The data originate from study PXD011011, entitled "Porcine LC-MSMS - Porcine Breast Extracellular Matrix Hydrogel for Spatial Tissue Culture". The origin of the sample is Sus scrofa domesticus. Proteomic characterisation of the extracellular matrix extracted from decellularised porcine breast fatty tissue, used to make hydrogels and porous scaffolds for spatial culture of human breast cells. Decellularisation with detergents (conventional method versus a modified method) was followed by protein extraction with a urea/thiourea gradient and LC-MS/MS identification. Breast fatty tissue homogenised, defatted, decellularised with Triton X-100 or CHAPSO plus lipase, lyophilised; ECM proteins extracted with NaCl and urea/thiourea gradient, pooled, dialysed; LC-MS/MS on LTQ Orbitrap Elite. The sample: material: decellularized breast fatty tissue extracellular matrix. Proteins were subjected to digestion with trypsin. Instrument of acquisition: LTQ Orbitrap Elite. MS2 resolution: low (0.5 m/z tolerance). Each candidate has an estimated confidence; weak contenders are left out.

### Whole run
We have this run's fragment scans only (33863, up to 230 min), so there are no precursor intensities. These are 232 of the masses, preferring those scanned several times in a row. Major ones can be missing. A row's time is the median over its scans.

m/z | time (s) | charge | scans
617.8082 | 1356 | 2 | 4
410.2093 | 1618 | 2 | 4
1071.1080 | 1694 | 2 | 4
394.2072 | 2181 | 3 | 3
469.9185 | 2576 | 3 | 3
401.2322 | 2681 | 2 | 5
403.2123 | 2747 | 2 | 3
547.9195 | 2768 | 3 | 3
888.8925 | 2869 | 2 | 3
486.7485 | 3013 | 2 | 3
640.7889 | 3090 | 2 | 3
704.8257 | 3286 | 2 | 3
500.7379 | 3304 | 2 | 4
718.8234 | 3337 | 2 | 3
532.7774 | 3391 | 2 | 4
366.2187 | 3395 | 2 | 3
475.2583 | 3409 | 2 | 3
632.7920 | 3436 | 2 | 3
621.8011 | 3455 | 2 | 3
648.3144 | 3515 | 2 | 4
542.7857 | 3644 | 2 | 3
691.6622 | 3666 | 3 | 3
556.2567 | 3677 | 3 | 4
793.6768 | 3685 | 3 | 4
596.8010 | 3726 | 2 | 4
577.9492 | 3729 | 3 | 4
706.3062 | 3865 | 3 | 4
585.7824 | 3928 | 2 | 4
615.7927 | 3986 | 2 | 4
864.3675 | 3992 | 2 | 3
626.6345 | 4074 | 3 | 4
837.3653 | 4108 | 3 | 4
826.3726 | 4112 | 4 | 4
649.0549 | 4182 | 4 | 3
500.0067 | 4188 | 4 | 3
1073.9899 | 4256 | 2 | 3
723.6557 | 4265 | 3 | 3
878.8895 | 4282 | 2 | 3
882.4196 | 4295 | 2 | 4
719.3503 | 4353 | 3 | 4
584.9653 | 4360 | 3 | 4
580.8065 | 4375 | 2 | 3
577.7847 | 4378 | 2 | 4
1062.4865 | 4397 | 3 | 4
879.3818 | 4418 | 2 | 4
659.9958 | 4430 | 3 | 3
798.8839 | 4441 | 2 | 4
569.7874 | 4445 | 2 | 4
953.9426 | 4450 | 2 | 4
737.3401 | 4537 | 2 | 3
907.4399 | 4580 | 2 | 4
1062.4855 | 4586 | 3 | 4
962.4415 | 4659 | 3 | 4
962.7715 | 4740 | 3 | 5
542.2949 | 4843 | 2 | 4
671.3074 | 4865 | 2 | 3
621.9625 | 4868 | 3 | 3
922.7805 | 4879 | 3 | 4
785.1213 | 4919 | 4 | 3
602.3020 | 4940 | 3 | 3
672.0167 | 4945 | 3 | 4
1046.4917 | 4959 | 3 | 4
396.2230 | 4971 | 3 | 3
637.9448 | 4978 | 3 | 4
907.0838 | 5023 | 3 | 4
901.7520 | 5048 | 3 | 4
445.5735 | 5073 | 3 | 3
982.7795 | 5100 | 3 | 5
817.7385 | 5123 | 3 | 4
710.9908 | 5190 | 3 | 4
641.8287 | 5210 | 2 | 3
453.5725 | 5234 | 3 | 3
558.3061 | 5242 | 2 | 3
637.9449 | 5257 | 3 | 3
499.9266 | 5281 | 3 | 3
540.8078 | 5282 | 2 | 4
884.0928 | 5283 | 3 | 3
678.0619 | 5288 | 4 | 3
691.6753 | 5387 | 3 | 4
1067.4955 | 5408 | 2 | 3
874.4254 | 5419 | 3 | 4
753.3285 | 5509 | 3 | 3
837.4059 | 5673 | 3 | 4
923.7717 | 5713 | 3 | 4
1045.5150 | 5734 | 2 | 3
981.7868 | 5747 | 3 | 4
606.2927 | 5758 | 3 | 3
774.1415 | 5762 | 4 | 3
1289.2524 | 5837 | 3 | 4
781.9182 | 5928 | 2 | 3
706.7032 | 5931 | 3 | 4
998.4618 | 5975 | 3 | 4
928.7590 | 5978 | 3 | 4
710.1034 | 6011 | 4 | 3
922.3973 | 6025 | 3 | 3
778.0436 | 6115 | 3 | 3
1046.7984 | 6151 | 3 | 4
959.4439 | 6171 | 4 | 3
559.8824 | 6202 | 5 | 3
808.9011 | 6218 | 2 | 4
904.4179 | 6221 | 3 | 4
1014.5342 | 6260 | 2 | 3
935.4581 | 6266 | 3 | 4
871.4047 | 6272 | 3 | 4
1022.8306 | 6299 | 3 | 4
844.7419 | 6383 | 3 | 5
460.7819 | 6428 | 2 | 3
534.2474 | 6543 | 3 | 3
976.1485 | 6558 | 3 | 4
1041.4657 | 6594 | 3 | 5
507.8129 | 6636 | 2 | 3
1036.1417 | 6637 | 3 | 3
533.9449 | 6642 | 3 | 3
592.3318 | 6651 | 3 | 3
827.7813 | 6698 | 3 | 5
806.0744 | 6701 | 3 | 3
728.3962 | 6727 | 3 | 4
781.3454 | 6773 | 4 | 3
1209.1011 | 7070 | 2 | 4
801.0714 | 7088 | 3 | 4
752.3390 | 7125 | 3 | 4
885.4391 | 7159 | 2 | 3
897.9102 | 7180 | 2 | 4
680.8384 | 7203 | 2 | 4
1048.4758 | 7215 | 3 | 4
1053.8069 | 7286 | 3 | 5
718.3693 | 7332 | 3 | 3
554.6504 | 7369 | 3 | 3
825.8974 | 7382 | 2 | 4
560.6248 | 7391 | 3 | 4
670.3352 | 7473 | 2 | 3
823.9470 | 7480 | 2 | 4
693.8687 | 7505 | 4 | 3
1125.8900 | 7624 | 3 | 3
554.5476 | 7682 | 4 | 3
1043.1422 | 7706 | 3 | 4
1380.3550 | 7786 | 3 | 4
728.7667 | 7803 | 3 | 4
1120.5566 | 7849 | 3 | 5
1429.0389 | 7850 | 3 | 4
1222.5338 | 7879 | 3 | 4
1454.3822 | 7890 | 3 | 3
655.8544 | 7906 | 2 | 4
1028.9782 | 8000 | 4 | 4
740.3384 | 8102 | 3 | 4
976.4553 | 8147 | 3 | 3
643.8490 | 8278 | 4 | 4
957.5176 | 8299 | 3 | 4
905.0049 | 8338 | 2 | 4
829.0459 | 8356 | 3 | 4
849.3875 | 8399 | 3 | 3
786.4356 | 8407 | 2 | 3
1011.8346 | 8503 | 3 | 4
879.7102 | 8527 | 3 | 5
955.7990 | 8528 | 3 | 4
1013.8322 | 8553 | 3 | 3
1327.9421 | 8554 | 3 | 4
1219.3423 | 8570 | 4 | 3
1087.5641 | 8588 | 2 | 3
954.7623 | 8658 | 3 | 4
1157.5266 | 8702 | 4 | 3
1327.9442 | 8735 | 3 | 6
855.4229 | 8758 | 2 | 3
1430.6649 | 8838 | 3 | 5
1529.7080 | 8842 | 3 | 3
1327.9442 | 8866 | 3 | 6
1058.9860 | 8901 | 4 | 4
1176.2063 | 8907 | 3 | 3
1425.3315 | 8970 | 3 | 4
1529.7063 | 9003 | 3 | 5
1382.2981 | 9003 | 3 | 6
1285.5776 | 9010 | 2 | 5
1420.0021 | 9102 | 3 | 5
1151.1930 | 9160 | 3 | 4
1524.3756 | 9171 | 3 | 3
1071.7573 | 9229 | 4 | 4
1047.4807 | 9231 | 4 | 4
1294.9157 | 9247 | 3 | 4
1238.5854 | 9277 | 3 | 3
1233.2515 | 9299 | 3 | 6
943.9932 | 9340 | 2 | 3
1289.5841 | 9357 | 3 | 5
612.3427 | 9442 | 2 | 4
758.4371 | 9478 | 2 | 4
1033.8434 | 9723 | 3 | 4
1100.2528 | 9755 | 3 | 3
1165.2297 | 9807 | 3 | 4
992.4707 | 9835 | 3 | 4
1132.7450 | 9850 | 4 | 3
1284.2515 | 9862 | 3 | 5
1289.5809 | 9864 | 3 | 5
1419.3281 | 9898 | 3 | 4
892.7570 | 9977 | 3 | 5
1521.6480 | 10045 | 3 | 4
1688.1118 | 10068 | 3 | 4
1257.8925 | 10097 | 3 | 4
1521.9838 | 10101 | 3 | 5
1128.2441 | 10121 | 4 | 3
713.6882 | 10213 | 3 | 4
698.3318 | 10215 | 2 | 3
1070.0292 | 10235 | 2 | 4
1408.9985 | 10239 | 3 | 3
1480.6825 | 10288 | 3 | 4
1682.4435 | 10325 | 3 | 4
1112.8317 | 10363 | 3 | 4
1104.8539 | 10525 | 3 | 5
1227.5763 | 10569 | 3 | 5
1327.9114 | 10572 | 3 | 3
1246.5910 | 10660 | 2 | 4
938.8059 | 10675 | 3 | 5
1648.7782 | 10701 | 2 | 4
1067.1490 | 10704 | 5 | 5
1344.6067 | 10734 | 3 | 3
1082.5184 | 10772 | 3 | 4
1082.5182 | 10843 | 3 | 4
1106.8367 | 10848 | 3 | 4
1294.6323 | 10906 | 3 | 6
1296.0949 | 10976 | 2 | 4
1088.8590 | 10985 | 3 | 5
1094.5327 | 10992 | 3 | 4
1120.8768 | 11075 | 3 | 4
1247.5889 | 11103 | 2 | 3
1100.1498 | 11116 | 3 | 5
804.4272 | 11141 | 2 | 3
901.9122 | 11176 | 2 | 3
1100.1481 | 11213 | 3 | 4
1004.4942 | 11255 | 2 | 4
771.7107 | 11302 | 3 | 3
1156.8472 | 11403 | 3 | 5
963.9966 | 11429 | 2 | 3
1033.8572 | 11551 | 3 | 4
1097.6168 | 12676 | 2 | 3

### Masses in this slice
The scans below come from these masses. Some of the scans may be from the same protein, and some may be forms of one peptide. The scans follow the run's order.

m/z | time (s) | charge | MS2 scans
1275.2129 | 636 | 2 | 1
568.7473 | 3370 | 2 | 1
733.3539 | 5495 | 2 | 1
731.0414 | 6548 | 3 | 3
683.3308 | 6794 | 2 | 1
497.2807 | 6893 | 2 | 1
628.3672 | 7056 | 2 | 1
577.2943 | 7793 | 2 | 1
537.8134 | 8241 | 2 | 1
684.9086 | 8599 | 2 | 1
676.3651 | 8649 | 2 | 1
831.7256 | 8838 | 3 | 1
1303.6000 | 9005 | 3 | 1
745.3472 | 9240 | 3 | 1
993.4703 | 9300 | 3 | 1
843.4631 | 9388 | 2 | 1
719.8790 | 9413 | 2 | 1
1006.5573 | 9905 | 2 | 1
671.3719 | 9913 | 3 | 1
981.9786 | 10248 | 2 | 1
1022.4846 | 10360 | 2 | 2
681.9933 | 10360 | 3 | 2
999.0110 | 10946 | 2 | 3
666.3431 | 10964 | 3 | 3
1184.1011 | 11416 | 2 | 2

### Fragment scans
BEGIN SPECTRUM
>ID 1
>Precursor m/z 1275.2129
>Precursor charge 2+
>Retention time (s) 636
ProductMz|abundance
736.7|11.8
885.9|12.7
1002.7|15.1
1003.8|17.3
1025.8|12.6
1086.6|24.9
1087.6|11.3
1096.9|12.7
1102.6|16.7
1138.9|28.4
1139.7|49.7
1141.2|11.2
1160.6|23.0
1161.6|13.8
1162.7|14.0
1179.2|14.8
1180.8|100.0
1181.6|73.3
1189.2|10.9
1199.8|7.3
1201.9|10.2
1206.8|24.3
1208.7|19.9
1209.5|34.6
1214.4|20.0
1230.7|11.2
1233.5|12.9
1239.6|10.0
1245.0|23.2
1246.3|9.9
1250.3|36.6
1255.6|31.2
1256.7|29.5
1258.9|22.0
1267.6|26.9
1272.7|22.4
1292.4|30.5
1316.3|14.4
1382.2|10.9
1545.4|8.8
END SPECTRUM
Fragment ions: -
Sequence: no peptide assigned

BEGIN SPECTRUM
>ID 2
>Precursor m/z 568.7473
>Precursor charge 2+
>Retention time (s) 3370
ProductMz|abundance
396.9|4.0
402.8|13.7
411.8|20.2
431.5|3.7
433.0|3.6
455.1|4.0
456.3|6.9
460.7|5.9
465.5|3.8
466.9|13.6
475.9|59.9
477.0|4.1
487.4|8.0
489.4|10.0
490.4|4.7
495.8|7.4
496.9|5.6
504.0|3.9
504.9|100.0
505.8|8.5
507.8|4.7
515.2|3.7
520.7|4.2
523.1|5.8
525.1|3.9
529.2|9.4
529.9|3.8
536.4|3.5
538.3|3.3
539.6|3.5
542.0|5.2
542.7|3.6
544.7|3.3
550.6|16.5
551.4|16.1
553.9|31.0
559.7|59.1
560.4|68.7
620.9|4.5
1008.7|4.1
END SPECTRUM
Fragment ions: -
Sequence: no reliable match

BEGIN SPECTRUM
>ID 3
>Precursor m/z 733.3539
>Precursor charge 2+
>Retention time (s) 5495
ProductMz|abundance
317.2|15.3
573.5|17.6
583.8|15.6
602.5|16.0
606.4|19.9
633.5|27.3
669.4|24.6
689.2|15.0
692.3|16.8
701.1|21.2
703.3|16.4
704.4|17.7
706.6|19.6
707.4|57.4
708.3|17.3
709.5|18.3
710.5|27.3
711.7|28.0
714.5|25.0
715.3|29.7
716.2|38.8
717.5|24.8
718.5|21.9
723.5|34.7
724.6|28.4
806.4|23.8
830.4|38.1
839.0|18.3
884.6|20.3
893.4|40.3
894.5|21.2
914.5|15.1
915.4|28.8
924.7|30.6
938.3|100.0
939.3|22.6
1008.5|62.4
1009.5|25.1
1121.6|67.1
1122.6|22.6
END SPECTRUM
Fragment ions: 317.2 [a4]; 573.5 [b6]; 606.4 [y5]; 707.4 [y6]; 708.3 [y6 13C]; 806.4 [y7]; 893.4 [y8]; 894.5 [y8 13C]; 1008.5 [y9]; 1009.5 [y9 13C]; 1121.6 [y10]; 1122.6 [y10 13C]
Sequence: SSGILDSVTEQDSK (90%)

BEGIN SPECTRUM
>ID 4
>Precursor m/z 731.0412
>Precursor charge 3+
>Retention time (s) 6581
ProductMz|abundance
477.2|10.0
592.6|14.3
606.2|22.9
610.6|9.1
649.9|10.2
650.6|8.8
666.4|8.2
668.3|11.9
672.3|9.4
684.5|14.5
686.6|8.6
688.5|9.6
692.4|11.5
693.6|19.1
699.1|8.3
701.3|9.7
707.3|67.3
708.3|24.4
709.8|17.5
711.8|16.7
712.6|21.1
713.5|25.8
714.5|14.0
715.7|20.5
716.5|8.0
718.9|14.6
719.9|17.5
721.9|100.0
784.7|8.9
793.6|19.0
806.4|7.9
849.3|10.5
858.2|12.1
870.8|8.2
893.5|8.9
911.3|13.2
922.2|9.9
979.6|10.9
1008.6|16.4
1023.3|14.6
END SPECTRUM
Against scan 3, the neutral mass is about 725.41 Da heavier. Recurring here: that scan's y5, y6, y7, y8 and y9.
Fragment ions: 477.2 [y4]; 592.6 [b12^2]; 606.2 [y5]; 649.9 [b13^2]; 693.6 [b14^2]; 707.3 [y6]; 793.6 [b16^2]; 806.4 [y7]; 858.2 [b17^2]; 893.5 [y8]; 922.2 [b18^2]; 979.6 [b19^2]; 1008.6 [y9]; 1023.3 [b20^2 or y20-18^2]
Sequence: KVDGVVQSSGILDSVTEQDSK (90%)

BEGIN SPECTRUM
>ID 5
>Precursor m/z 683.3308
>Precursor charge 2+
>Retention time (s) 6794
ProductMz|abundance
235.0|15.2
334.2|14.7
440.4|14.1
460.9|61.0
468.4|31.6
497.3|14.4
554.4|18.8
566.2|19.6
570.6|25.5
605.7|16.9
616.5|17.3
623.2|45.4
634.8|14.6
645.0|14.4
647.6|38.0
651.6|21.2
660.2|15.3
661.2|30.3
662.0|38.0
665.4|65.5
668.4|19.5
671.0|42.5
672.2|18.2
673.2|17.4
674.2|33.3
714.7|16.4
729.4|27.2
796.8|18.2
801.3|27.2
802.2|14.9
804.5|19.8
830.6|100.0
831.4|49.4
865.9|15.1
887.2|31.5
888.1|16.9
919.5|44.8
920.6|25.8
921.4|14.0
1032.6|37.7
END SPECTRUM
Fragment ions: 235.0 [b2]; 334.2 [b3]; 674.2 [precursor-18^2]; 804.5 [y6]; 919.5 [y7]; 920.6 [y7 13C]; 1032.6 [y8]
Sequence: SFVLDEEELER (70%) or none of these (30%)

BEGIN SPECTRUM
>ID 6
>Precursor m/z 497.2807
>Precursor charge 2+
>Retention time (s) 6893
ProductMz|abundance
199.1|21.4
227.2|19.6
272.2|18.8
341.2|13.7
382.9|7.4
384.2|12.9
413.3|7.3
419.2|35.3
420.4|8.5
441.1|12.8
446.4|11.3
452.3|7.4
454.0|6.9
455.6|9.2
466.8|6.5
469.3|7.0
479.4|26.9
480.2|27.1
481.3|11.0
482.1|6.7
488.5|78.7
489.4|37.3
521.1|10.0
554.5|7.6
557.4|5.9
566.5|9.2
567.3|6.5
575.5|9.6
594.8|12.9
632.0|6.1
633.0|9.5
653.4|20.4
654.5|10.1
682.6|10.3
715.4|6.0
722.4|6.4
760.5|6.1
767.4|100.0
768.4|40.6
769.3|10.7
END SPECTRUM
Fragment ions: 199.1 [a2]; 227.2 [b2]; 272.2 [y2]; 341.2 [b3]; 384.2 [y6^2]; 419.2 [y3]; 420.4 [y3 13C]; 488.5 [precursor-18^2]; 557.4 [b5-18]; 566.5 [y4]; 575.5 [b5]; 653.4 [y5]; 654.5 [y5 13C]; 722.4 [b6]; 767.4 [y6]; 768.4 [y6 13C]
Sequence: LLNSFFPR (99%)

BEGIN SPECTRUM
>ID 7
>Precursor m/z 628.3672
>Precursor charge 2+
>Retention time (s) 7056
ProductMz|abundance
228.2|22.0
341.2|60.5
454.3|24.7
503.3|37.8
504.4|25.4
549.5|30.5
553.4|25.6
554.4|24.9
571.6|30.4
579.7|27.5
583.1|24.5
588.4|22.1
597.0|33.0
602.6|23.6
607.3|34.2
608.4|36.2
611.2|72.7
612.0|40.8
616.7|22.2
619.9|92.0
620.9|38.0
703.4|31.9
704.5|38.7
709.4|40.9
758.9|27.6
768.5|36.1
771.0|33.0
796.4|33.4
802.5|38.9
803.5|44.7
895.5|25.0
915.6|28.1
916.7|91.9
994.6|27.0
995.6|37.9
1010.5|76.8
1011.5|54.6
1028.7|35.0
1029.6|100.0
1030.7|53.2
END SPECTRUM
Fragment ions: 228.2 [b2]; 341.2 [b3]; 454.3 [b4]; 503.3 [y5]; 553.4 [b5]; 571.6 [y11^2]; 703.4 [y7]; 802.5 [y8]; 915.6 [y9]; 994.6 [b10]; 1028.7 [y10]
Sequence: NIIIVAEGAIDK (99%)

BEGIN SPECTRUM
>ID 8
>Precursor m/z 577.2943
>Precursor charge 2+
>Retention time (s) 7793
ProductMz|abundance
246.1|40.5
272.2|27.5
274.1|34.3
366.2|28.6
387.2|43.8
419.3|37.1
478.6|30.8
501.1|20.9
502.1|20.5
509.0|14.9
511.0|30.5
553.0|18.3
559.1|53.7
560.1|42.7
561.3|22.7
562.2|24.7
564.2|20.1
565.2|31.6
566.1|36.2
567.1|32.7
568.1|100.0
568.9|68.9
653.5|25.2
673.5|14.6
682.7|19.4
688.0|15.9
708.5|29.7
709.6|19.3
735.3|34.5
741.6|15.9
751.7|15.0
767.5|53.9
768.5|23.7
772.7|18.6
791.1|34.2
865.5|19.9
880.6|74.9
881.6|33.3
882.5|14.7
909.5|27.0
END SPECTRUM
Relative to scan 6, the neutral mass is about 160.03 Da heavier. The peaks in common include scan 6's y2, y3, y4, y5 and y6. Moved by the same mass: scan 6's b2 to 387.2 (b3 here), b3 to 501.1 (b4 here), b5 to 735.3 (b6 here).
Fragment ions: 246.1 [a2]; 272.2 [y2]; 274.1 [b2]; 387.2 [b3]; 419.3 [y3]; 501.1 [b4]; 566.1 [y4]; 568.1 [precursor-18^2]; 653.5 [y5]; 735.3 [b6]; 767.5 [y6]; 768.5 [y6 13C]; 865.5 [b7-17]; 880.6 [y7]; 881.6 [y7 13C]
Sequence: C(+57.02)LLNSFFPR (99%)

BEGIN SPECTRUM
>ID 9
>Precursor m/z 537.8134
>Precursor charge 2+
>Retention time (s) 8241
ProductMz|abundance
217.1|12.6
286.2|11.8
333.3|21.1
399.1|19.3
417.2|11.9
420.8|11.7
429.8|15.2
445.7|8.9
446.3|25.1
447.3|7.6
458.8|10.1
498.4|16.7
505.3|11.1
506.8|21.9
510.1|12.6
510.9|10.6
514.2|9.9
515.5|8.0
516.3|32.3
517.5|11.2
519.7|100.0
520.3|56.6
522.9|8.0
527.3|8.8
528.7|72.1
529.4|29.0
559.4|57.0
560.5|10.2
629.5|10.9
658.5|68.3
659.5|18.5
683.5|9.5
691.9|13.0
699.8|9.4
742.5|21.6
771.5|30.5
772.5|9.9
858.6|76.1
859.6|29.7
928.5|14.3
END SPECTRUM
Fragment ions: 217.1 [b2]; 286.2 [b3-18]; 333.3 [y2]; 399.1 [b4-18]; 417.2 [b4]; 429.8 [y7^2]; 446.3 [y3]; 447.3 [y3 13C]; 516.3 [b5]; 517.5 [b5 13C]; 528.7 [precursor-18^2]; 559.4 [y4]; 560.5 [y4 13C]; 629.5 [b6]; 658.5 [y5]; 659.5 [y5 13C]; 742.5 [b7]; 771.5 [y6]; 772.5 [y6 13C]; 858.6 [y7]; 859.6 [y7 13C]; 928.5 [b8]
Sequence: DTSLVLLWK (99%)

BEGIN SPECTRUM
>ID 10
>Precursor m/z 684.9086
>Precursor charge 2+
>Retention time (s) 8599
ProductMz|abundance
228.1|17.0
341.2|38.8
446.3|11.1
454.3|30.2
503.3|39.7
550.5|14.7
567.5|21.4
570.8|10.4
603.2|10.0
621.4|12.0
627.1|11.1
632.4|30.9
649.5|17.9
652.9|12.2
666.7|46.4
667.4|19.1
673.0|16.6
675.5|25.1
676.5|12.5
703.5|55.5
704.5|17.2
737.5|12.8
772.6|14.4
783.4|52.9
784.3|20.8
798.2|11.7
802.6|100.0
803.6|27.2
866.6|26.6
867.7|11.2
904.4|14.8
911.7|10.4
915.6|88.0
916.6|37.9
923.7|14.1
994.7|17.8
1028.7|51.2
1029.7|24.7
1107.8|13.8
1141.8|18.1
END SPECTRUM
Relative to scan 7, the neutral mass is about 113.08 Da heavier. Shared peaks include that scan's y5, y7, y8, y9 and y10. Moved by the same mass: scan 7's b2 to 341.2 (b3 here), b3 to 454.3 (b4 here), b4 to 567.5 (b5 here), b5 to 666.7 (b6 here), b10 to 1107.8 (b11 here).
Fragment ions: 228.1 [b2]; 341.2 [b3]; 446.3 [y4]; 454.3 [b4]; 503.3 [y5]; 550.5 [b5-17]; 567.5 [b5]; 632.4 [y6]; 649.5 [b6-17]; 666.7 [b6]; 703.5 [y7]; 704.5 [y7 13C]; 737.5 [b7]; 802.6 [y8]; 803.6 [y8 13C]; 866.6 [b8]; 867.7 [b8 13C]; 915.6 [y9]; 916.6 [y9 13C]; 923.7 [b9]; 994.7 [b10]; 1028.7 [y10]; 1029.7 [y10 13C]; 1107.8 [b11]; 1141.8 [y11]
Sequence: LNIIIVAEGAIDK (99%)

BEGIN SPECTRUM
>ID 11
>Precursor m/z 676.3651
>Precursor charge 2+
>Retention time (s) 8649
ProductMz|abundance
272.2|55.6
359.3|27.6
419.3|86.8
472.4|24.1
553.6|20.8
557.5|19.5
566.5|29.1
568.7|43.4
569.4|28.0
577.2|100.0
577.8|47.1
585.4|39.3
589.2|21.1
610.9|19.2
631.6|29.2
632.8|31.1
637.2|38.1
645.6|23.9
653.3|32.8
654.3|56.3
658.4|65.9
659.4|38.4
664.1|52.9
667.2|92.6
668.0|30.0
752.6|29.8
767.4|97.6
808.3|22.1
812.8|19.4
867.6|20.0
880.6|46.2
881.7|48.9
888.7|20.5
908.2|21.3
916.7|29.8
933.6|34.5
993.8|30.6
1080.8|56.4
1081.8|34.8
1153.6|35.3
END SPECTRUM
Relative to scan 8, this peptide measures about 198.14 Da heavier. Recurring here: scan 8's y2, y3, y4, y5, y6 and y7. Shifted by that mass: that scan's b2 to 472.4 (b4 here), b3 to 585.4 (b5 here), b6 to 933.6 (b8 here).
Fragment ions: 272.2 [y2]; 359.3 [b3]; 419.3 [y3]; 472.4 [b4]; 557.5 [a5]; 566.5 [y4]; 585.4 [b5]; 653.3 [y5]; 667.2 [precursor-18^2]; 767.4 [y6]; 880.6 [y7]; 916.7 [b8-17]; 933.6 [b8]; 993.8 [y8]; 1080.8 [b9]; 1081.8 [b9 13C]; 1153.6 [y9]
Sequence: VVC(+57.02)LLNSFFPR (99%)

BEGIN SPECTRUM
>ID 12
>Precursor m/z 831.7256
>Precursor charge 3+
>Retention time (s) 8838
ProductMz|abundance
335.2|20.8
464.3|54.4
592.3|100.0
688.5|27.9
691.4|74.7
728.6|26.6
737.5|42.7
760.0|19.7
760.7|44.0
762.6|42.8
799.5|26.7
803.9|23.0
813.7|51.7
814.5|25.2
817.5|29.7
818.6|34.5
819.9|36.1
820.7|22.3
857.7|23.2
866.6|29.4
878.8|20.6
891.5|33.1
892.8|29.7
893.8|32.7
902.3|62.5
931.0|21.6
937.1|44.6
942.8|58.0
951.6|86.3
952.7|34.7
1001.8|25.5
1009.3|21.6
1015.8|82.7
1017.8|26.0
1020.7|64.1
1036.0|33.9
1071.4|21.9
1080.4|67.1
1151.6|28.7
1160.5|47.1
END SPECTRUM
Fragment ions: 335.2 [y2]; 464.3 [y3]; 592.3 [y4]; 688.5 [b6]; 691.4 [y5]; 728.6 [b13-18^2]; 737.5 [b13^2]; 762.6 [y6]; 857.7 [b15-18^2]; 866.6 [b15^2]; 891.5 [y7]; 902.3 [b16^2]; 942.8 [b17-18^2]; 951.6 [b17^2]; 1015.8 [b18^2]; 1017.8 [y17^2]; 1020.7 [y8]; 1071.4 [b19-18^2]; 1080.4 [b19^2]; 1160.5 [b20^2]
Sequence: KMEADLSQLQTEVEEAVQEC(+57.02)R (99%)

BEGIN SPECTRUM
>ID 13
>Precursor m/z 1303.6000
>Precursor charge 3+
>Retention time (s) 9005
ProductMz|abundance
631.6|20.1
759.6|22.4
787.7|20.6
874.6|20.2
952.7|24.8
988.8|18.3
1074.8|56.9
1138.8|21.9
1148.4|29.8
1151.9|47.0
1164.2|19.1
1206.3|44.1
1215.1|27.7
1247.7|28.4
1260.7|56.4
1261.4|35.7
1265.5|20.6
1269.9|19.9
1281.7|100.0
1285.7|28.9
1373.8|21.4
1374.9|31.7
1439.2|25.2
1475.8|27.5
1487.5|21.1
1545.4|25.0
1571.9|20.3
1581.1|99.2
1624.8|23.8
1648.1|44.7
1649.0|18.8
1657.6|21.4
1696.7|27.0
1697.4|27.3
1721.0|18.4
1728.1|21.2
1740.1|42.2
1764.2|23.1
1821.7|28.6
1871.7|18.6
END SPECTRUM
Fragment ions: 631.6 [y6]; 874.6 [y8]; 1074.8 [y10]; 1206.3 [y21^2]; 1374.9 [y12]; 1439.2 [y25^2]; 1571.9 [y28-18^2]; 1581.1 [y28^2]; 1648.1 [y15]; 1649.0 [y15 13C]; 1696.7 [y31^2]; 1740.1 [y32^2]; 1821.7 [y33^2]
Sequence: APVYSGSSPVSGYFVDFKEEDSGEWNTVNEVATANR (90%)

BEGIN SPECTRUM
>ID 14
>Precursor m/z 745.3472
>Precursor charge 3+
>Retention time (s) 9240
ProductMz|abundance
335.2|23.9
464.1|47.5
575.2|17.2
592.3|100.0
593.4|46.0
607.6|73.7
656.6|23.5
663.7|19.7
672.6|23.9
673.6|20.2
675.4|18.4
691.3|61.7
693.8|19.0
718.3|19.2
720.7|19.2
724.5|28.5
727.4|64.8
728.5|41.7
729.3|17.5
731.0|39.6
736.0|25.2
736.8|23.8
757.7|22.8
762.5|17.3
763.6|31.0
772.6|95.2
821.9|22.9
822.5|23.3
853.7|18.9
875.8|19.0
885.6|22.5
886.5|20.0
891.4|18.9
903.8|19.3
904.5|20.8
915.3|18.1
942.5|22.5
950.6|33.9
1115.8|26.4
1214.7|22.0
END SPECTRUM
Relative to scan 12, the neutral mass is about 259.14 Da lighter. The peaks in common include that scan's y2, y3, y4, y5, y6 and y7. Moved by the same mass, divided by the ion's charge: scan 12's b13^2 to 607.6 (b11^2 here), b16^2 to 772.6 (b14^2 here), b17^2 to 821.9 (b15^2 here), b19^2 to 950.6 (b17^2 here).
Fragment ions: 335.2 [y2]; 464.1 [y3]; 592.3 [y4]; 593.4 [y4 13C]; 607.6 [b11^2]; 672.6 [b12^2]; 675.4 [y11^2]; 691.3 [y5]; 762.5 [y6]; 763.6 [b14-18^2]; 772.6 [b14^2]; 821.9 [b15^2]; 885.6 [b8]; 891.4 [y7]; 903.8 [y15^2]; 950.6 [b17^2]; 1214.7 [b11]
Sequence: EADLSQLQTEVEEAVQEC(+57.02)R (99%)

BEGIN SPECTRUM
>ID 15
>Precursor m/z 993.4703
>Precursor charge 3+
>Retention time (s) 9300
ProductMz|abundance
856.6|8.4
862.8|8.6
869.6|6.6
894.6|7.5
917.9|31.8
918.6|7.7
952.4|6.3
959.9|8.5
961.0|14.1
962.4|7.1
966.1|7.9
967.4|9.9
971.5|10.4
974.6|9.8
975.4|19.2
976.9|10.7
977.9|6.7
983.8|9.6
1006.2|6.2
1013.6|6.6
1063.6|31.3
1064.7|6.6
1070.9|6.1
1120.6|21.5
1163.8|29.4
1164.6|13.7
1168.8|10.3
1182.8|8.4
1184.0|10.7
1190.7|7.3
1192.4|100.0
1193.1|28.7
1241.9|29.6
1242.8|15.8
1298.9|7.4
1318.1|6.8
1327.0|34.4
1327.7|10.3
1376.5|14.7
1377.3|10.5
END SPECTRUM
Fragment ions: 856.6 [y8]; 917.9 [y26^3]; 952.4 [y9-17]; 1006.2 [y18^2]; 1063.6 [y19^2]; 1163.8 [y21^2]; 1192.4 [y22^2]; 1241.9 [y23^2 or b24^2]; 1327.0 [y25^2]; 1327.7 [b13-17]; 1376.5 [y26^2]
Sequence: NIVGLVGSIDNDFC(+57.02)GTDMTIGTDSALHR (90%)

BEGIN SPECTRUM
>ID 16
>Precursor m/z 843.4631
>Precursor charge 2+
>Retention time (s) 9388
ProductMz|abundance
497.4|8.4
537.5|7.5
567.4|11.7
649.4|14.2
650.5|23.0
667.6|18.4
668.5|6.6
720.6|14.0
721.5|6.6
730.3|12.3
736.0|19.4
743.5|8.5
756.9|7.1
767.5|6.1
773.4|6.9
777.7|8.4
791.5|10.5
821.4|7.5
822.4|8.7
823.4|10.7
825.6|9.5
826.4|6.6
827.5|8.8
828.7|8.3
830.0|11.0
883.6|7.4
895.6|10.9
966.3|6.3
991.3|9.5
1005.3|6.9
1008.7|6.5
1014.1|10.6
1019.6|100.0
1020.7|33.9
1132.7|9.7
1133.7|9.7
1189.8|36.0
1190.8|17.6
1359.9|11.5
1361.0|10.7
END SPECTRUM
Fragment ions: 497.4 [b5]; 537.5 [b6-17]; 649.4 [b7-18]; 650.5 [b7-17]; 667.6 [b7]; 668.5 [b7 13C]; 720.6 [y6]; 721.5 [y6 13C]; 730.3 [y14^2]; 777.7 [y15-18^2]; 1019.6 [y9]; 1020.7 [y9 13C]; 1132.7 [y10]; 1189.8 [y11]; 1190.8 [y11 13C]; 1359.9 [y13]; 1361.0 [y13 13C]
Sequence: NLVGIGLPSDPSELFK (85%) or none of these (15%)

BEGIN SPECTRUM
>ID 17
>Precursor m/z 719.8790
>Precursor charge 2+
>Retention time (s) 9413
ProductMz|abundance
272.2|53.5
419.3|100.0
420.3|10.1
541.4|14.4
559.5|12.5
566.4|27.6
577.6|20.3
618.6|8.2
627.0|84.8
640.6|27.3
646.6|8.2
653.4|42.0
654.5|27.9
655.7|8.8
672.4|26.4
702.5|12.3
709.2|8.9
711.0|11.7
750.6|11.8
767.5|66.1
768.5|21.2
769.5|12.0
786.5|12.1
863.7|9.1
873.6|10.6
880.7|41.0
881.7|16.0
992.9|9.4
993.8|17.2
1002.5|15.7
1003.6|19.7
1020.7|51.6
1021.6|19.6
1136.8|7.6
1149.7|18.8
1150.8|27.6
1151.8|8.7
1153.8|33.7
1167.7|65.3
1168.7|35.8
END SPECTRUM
Against scan 11, this peptide measures about 87.03 Da heavier. Shared peaks include scan 11's y2, y3, y4, y5, y6, y7, y8 and y9. Shifted by that mass: scan 11's b4 to 559.5 (b5 here), b5 to 672.4 (b6 here), b8 to 1020.7 (b9 here), b9 to 1167.7 (b10 here).
Fragment ions: 272.2 [y2]; 419.3 [y3]; 420.3 [y3 13C]; 541.4 [b5-18]; 559.5 [b5]; 566.4 [y4]; 577.6 [y9^2]; 627.0 [y10^2]; 653.4 [y5]; 672.4 [b6]; 711.0 [precursor-18^2]; 750.6 [y6-17]; 767.5 [y6]; 786.5 [b7]; 873.6 [b8]; 880.7 [y7]; 881.7 [y7 13C]; 993.8 [y8]; 1002.5 [b9-18]; 1003.6 [b9-17]; 1020.7 [b9]; 1021.6 [b9 13C]; 1136.8 [y9-17]; 1149.7 [b10-18]; 1150.8 [b10-17]; 1151.8 [b10-17 13C]; 1153.8 [y9]; 1167.7 [b10]; 1168.7 [b10 13C]
Sequence: SVVC(+57.02)LLNSFFPR (99%)

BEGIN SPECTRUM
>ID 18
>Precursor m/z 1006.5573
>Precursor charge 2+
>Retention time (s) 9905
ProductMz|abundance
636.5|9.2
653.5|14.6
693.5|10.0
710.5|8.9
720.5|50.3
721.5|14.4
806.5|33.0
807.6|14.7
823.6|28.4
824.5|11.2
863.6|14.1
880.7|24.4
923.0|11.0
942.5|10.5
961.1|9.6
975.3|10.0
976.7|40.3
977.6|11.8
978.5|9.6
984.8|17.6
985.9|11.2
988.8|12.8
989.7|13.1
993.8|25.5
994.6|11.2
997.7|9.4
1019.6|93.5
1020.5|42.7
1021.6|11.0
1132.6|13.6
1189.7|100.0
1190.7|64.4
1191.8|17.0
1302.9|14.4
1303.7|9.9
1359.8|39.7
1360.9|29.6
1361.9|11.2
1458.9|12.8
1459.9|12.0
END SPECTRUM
Compared with scan 16, this peptide measures about 326.19 Da heavier. Recurring here: that scan's y6, y9, y10, y11 and y13. Shifted by that mass: scan 16's b5 to 823.6 (b9 here), b7 to 993.8 (b11 here).
Fragment ions: 636.5 [b7-17]; 653.5 [b7]; 693.5 [b8-17]; 710.5 [b8]; 720.5 [y6]; 721.5 [y6 13C]; 806.5 [b9-17]; 807.6 [b9-17 13C]; 823.6 [b9]; 824.5 [b9 13C]; 863.6 [b10-17]; 880.7 [b10]; 976.7 [b11-17]; 977.6 [b11-17 13C]; 993.8 [b11]; 994.6 [b11 13C]; 997.7 [precursor-18^2]; 1019.6 [y9]; 1020.5 [y9 13C]; 1132.6 [y10]; 1189.7 [y11]; 1190.7 [y11 13C]; 1302.9 [y12]; 1303.7 [y12 13C]; 1359.8 [y13]; 1360.9 [y13 13C]; 1458.9 [y14]
Sequence: IAAANLVGIGLPSDPSELFK (90%)

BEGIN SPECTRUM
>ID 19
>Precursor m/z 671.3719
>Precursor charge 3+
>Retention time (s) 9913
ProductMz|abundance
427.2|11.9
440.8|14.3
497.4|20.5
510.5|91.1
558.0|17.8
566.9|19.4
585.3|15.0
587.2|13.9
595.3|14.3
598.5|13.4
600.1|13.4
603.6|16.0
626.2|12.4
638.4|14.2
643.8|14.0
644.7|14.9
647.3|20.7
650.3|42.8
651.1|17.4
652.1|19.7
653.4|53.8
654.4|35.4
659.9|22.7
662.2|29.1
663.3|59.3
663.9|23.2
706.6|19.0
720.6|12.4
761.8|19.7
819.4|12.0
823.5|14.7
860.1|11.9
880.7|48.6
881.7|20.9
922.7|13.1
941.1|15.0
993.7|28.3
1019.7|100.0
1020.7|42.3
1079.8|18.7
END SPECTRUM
The same neutral mass as scan 18, in a different charge state and at about the same time. The peaks in common include scan 18's b7, b9, b10, b11, y6 and y9.
Fragment ions: 440.8 [b10^2]; 497.4 [b11^2]; 510.5 [y9^2]; 566.9 [y10^2]; 595.3 [y11^2]; 647.3 [b14^2]; 652.1 [y12^2]; 653.4 [b7]; 720.6 [y6]; 823.5 [b9]; 860.1 [b18^2]; 880.7 [b10]; 881.7 [b10 13C]; 922.7 [y8]; 993.7 [b11]; 1019.7 [y9]; 1020.7 [y9 13C]
Sequence: IAAANLVGIGLPSDPSELFK (90%)

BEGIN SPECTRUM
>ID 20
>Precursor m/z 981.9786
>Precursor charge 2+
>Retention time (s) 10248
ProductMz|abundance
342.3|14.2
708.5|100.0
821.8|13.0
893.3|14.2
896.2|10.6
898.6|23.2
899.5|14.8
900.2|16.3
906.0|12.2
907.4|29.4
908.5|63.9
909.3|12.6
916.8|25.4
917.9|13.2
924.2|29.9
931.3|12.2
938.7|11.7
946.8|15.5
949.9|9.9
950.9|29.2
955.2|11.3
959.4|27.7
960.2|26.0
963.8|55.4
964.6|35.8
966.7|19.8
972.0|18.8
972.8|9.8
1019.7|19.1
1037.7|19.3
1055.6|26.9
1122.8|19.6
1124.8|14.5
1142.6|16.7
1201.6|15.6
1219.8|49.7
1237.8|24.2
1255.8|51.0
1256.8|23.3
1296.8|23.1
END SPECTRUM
Fragment ions: 708.5 [y6]; 908.5 [y8]; 1055.6 [b10]; 1122.8 [y10]; 1142.6 [b11]; 1255.8 [b12]; 1256.8 [b12 13C]; 1296.8 [y12]
Sequence: DSTYSLSSTLSLPTSQYL (90%)

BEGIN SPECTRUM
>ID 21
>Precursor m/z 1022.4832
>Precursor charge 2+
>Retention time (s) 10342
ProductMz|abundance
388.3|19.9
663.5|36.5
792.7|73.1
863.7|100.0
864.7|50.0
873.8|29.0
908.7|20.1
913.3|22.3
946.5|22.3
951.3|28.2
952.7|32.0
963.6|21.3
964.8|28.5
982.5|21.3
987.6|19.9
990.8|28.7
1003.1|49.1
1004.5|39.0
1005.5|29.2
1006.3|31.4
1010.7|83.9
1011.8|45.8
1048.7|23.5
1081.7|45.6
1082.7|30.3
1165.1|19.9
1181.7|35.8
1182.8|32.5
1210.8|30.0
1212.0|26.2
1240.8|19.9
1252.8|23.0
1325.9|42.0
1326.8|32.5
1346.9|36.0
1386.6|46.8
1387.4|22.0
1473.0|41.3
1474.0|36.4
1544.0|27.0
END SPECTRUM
Fragment ions: 388.3 [y3]; 663.5 [y5 or y11^2]; 792.7 [y6]; 863.7 [y7]; 864.7 [y7 13C]; 908.7 [y16^2]; 946.5 [b9-17]; 963.6 [b9]; 1010.7 [y8]; 1011.8 [y8 13C]; 1081.7 [y9]; 1082.7 [y9 13C]; 1181.7 [b11]; 1182.8 [b11 13C]; 1210.8 [y10]; 1212.0 [y10 13C]; 1252.8 [b12]; 1325.9 [y11]; 1326.8 [y11 13C]; 1473.0 [y12]; 1474.0 [y12 13C]; 1544.0 [y13]
Sequence: DLSGQAFDEAFAEFQQLK (99%)

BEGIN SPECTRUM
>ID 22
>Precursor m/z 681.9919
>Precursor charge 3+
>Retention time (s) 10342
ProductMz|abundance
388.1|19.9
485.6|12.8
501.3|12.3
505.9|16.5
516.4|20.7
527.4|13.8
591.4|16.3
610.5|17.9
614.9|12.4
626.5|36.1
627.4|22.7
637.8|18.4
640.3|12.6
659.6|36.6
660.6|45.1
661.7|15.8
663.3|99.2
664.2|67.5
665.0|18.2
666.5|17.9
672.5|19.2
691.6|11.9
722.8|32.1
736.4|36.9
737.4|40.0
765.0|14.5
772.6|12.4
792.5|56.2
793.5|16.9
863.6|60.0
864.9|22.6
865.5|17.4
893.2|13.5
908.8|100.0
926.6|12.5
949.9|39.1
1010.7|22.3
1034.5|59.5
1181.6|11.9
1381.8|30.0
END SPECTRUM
The same neutral mass as scan 21, in a different charge state and at about the same time. Recurring here: scan 21's b11, y6, y7, y8 and y16^2.
Fragment ions: 501.3 [b5]; 505.9 [y8^2]; 516.4 [y4]; 591.4 [b11^2]; 663.3 [y11^2]; 691.6 [b13^2]; 765.0 [b14^2]; 772.6 [y13^2]; 792.5 [y6]; 793.5 [y6 13C]; 863.6 [y7]; 864.9 [y15^2]; 893.2 [b16^2]; 908.8 [y16^2]; 949.9 [b17^2]; 1010.7 [y8]; 1034.5 [b10]; 1181.6 [b11]; 1381.8 [b13]
Sequence: DLSGQAFDEAFAEFQQLK (99%)

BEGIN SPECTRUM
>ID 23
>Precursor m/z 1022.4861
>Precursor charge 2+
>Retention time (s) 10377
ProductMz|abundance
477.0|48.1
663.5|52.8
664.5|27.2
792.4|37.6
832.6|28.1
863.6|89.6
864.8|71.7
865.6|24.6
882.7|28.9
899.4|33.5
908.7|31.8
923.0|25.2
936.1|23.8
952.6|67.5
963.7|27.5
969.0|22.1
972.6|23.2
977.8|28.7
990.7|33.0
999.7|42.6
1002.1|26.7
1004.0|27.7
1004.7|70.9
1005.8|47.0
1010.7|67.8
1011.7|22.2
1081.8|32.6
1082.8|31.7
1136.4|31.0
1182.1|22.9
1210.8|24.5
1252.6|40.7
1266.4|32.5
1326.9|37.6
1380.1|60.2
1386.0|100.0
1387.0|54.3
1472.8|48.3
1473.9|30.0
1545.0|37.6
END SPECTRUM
The same neutral mass as scan 22, in a different charge state. Recurring here: that scan's y6, y7, y8 and y16^2.
Fragment ions: 663.5 [y5]; 664.5 [y5 13C]; 792.4 [y6]; 863.6 [y7]; 908.7 [y16^2]; 963.7 [b9]; 1010.7 [y8]; 1011.7 [y8 13C]; 1081.8 [y9]; 1210.8 [y10]; 1252.6 [b12]; 1472.8 [y12]; 1473.9 [y12 13C]
Sequence: DLSGQAFDEAFAEFQQLK (99%)

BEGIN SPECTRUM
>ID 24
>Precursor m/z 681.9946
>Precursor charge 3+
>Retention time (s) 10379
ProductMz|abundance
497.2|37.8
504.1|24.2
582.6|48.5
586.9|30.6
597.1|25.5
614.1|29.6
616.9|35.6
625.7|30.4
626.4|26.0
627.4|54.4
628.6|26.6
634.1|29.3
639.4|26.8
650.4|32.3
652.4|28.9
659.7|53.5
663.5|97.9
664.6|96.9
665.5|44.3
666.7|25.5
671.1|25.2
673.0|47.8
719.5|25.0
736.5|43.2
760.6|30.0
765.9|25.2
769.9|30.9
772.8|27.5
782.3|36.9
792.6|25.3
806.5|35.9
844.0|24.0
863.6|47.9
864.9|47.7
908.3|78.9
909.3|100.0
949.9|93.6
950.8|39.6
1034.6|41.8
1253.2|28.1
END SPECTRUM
Same neutral mass as scan 23, at another charge and at about the same time. Shared peaks include that scan's y5, y6, y7 and y16^2.
Fragment ions: 582.6 [b11-18^2]; 597.1 [y10-18^2]; 663.5 [y5]; 719.5 [b7]; 772.8 [y13^2]; 792.6 [y6]; 863.6 [y7]; 864.9 [y15^2]; 908.3 [y16^2]; 949.9 [b17^2]; 1034.6 [b10]
Sequence: DLSGQAFDEAFAEFQQLK (99%)

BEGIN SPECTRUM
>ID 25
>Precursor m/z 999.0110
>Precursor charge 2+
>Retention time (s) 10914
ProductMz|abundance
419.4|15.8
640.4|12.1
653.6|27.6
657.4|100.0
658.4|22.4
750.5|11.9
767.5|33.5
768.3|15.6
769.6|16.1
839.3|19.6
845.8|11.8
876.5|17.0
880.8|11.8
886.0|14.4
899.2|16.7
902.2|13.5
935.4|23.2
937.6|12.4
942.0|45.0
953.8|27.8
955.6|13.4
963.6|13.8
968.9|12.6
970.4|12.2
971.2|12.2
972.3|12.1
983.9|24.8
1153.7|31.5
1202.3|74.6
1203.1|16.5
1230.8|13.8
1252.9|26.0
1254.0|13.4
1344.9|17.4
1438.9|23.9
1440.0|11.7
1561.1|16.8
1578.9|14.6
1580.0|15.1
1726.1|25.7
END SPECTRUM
Relative to scan 17, this peptide measures about 558.26 Da heavier. Shared peaks include that scan's y3, y5, y6, y7 and y9. Shifted by that mass: scan 17's b6 to 1230.8 (b11 here), b7 to 1344.9 (b12 here), b9 to 1578.9 (b14 here), b10 to 1726.1 (b15 here).
Fragment ions: 419.4 [y3]; 653.6 [y5]; 750.5 [y6-17]; 767.5 [y6]; 769.6 [y13^2]; 880.8 [y7]; 1153.7 [y9]; 1230.8 [b11]; 1252.9 [y10]; 1254.0 [y10 13C]; 1344.9 [b12]; 1438.9 [y12]; 1440.0 [y12 13C]; 1578.9 [b14]; 1580.0 [b14 13C]; 1726.1 [b15]
Sequence: ETQTVSVVC(+57.02)LLNSFFPR (99%)

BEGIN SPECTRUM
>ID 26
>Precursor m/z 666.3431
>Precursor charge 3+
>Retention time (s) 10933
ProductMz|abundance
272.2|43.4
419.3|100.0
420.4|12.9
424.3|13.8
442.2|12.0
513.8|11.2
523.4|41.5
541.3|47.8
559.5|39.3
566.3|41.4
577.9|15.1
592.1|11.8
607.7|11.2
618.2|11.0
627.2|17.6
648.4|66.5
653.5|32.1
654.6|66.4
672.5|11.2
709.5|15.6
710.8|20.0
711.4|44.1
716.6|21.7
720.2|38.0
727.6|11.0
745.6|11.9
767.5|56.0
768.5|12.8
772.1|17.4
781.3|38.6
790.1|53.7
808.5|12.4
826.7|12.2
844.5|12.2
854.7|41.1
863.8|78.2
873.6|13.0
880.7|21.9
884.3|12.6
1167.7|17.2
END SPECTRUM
The same neutral mass as scan 25, at another charge and at about the same time. Shared peaks include scan 25's y3, y5, y6 and y7.
Fragment ions: 272.2 [y2]; 419.3 [y3]; 420.4 [y3 13C]; 442.2 [b4-18]; 541.3 [b5-18]; 559.5 [b10^2 or b5]; 566.3 [y4]; 627.2 [y10^2]; 653.5 [y5]; 716.6 [b13^2]; 720.2 [y12^2]; 727.6 [b7-18]; 745.6 [b7]; 767.5 [y6]; 768.5 [y6 13C]; 781.3 [b14-18^2]; 790.1 [b14^2]; 844.5 [b8]; 854.7 [b15-18^2]; 863.8 [b15^2]; 880.7 [y7]; 884.3 [y15^2]
Sequence: ETQTVSVVC(+57.02)LLNSFFPR (99%)

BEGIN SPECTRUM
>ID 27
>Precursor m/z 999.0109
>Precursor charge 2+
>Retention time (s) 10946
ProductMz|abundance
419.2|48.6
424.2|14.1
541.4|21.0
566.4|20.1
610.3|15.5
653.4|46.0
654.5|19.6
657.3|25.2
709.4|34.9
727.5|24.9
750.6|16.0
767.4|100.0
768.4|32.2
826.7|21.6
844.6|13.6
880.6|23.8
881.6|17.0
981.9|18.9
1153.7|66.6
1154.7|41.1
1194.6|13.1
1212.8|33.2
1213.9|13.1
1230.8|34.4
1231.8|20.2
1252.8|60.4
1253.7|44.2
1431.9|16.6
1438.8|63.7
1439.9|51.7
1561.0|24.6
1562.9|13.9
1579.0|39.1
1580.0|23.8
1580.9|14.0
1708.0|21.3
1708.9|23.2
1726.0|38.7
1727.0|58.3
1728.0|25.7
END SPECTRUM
The same precursor as scan 25. Shared peaks include that scan's b15, y3, y5, y6, y7, y9, y10 and y12.
Fragment ions: 419.2 [y3]; 541.4 [b5-18]; 566.4 [y4]; 653.4 [y5]; 654.5 [y5 13C]; 727.5 [b7-18]; 750.6 [y6-17]; 767.4 [y6]; 768.4 [y6 13C]; 826.7 [b8-18]; 844.6 [b8]; 880.6 [y7]; 881.6 [y7 13C]; 1153.7 [y9]; 1154.7 [y9 13C]; 1212.8 [b11-18]; 1213.9 [b11-18 13C]; 1230.8 [b11]; 1231.8 [b11 13C]; 1252.8 [y10]; 1253.7 [y10 13C]; 1431.9 [b13]; 1438.8 [y12]; 1439.9 [y12 13C]; 1561.0 [b14-18]; 1579.0 [b14]; 1580.0 [b14 13C]; 1708.0 [b15-18]; 1726.0 [b15]
Sequence: ETQTVSVVC(+57.02)LLNSFFPR (99%)

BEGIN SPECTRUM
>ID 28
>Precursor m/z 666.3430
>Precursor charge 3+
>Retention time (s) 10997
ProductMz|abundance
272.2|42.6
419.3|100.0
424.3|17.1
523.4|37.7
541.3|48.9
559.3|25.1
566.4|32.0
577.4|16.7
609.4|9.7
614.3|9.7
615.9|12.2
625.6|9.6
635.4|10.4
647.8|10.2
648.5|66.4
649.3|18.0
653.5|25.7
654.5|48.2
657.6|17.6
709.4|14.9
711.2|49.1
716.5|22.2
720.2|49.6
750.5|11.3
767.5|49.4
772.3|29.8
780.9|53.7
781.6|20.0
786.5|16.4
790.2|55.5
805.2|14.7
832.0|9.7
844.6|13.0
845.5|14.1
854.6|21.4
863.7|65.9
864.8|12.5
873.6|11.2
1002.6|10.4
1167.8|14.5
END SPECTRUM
The same neutral mass as scan 27, in a different charge state. The peaks in common include that scan's b8, y3, y4, y5 and y6.
Fragment ions: 272.2 [y2]; 419.3 [y3]; 541.3 [b5-18]; 559.3 [b5 or b10^2]; 566.4 [y4]; 577.4 [y9^2]; 615.9 [b11^2]; 635.4 [y5-18]; 653.5 [y5]; 716.5 [b13^2]; 720.2 [y12^2]; 767.5 [y6]; 780.9 [b14-18^2]; 790.2 [b14^2]; 844.6 [b8]; 854.6 [b15-18^2]; 863.7 [b15^2]
Sequence: ETQTVSVVC(+57.02)LLNSFFPR (90%)

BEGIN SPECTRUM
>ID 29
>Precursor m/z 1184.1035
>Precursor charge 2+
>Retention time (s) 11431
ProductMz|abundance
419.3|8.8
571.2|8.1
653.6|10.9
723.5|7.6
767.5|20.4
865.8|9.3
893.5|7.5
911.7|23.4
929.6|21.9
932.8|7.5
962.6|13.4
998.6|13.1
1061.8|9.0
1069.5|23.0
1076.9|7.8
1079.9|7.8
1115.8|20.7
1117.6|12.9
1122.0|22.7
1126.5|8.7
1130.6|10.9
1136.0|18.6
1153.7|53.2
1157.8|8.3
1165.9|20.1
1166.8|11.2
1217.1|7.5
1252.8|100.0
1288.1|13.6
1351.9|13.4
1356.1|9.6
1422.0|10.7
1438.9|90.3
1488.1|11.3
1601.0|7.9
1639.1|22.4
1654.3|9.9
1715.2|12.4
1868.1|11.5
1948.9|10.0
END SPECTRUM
Compared with scan 26, the neutral mass is about 370.18 Da heavier. The peaks in common include that scan's y3, y5 and y6. Shifted by that mass: that scan's b7 to 1115.8 (b10 here).
Fragment ions: 419.3 [y3]; 653.6 [y5]; 767.5 [y6]; 911.7 [b8-18]; 929.6 [b8]; 998.6 [b9-18]; 1115.8 [b10]; 1153.7 [y9]; 1252.8 [y10]; 1351.9 [y11]; 1422.0 [y12-17]; 1438.9 [y12]; 1488.1 [b13]; 1601.0 [b14]; 1639.1 [y14]; 1715.2 [b15]; 1868.1 [y16]; 1948.9 [b17]
Sequence: EQLETQTVSVVC(+57.02)LLNSFFPR (99%)

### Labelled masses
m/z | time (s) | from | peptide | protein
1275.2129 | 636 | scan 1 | unassigned | -
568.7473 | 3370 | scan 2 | unassigned | -
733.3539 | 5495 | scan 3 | SSGILDSVTEQDSK | Ig-like domain-containing protein (A0A4X1W4H6)
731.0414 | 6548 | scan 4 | KVDGVVQSSGILDSVTEQDSK | Ig-like domain-containing protein (A0A4X1W4H6)
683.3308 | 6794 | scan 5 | SFVLDEEELER (uncertain) | MYOM2, if the peptide is right
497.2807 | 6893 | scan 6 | LLNSFFPR | Ig-like domain-containing protein (A0A4X1W4H6)
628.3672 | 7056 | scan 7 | NIIIVAEGAIDK | PFKM
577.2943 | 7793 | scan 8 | C(+57.02)LLNSFFPR | Ig-like domain-containing protein (A0A4X1W4H6)
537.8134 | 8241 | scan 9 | DTSLVLLWK | MYOM2
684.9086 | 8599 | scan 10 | LNIIIVAEGAIDK | PFKM
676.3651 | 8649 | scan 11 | VVC(+57.02)LLNSFFPR | Ig-like domain-containing protein (A0A4X1W4H6)
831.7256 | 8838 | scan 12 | KMEADLSQLQTEVEEAVQEC(+57.02)R | MYH7
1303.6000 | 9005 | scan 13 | APVYSGSSPVSGYFVDFKEEDSGEWNTVNEVATANR | MYOM2
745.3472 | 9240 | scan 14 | EADLSQLQTEVEEAVQEC(+57.02)R | MYH7
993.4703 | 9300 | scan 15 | NIVGLVGSIDNDFC(+57.02)GTDMTIGTDSALHR | PFKM
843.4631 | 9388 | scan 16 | NLVGIGLPSDPSELFK | MYOM2
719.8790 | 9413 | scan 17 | SVVC(+57.02)LLNSFFPR | Ig-like domain-containing protein (A0A4X1W4H6)
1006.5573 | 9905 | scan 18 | IAAANLVGIGLPSDPSELFK | MYOM2
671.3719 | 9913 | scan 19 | IAAANLVGIGLPSDPSELFK | MYOM2
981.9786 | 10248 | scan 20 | DSTYSLSSTLSLPTSQYL | Ig-like domain-containing protein (A0A4X1W4H6)
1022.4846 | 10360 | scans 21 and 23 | DLSGQAFDEAFAEFQQLK | MYOM2
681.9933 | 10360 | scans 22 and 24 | DLSGQAFDEAFAEFQQLK | MYOM2
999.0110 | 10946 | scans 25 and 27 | ETQTVSVVC(+57.02)LLNSFFPR | Ig-like domain-containing protein (A0A4X1W4H6)
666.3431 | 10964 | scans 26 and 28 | ETQTVSVVC(+57.02)LLNSFFPR | Ig-like domain-containing protein (A0A4X1W4H6)
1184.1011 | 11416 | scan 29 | EQLETQTVSVVC(+57.02)LLNSFFPR | Ig-like domain-containing protein (A0A4X1W4H6)

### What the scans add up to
- Scans 3, 4, 6, 8, 11, 17, 20, 25, 26, 27, 28 and 29: 9 peptides of Ig-like domain-containing protein (A0A4X1W4H6). These scans cover residues 146-165 and 172-210 of its 239 residues.
- Scans 7, 10 and 15: 3 peptides of ATP-dependent 6-phosphofructokinase, muscle type (PFKM, Q2HYU2). These scans cover residues 157-184 and 257-269 of its 780 residues.
- Scans 9, 13, 16, 18, 19, 21, 22, 23 and 24: 5 peptides of Myomesin 2 (MYOM2, A0A8D1E6J6). These scans cover residues 807-826, 848-892 and 1339-1356 of its 1484 residues. Scan 5 may belong here too.
- Scans 12 and 14: 2 peptides of Myosin-7 (MYH7, P79293). These scans cover residues 1729-1749 of its 1935 residues.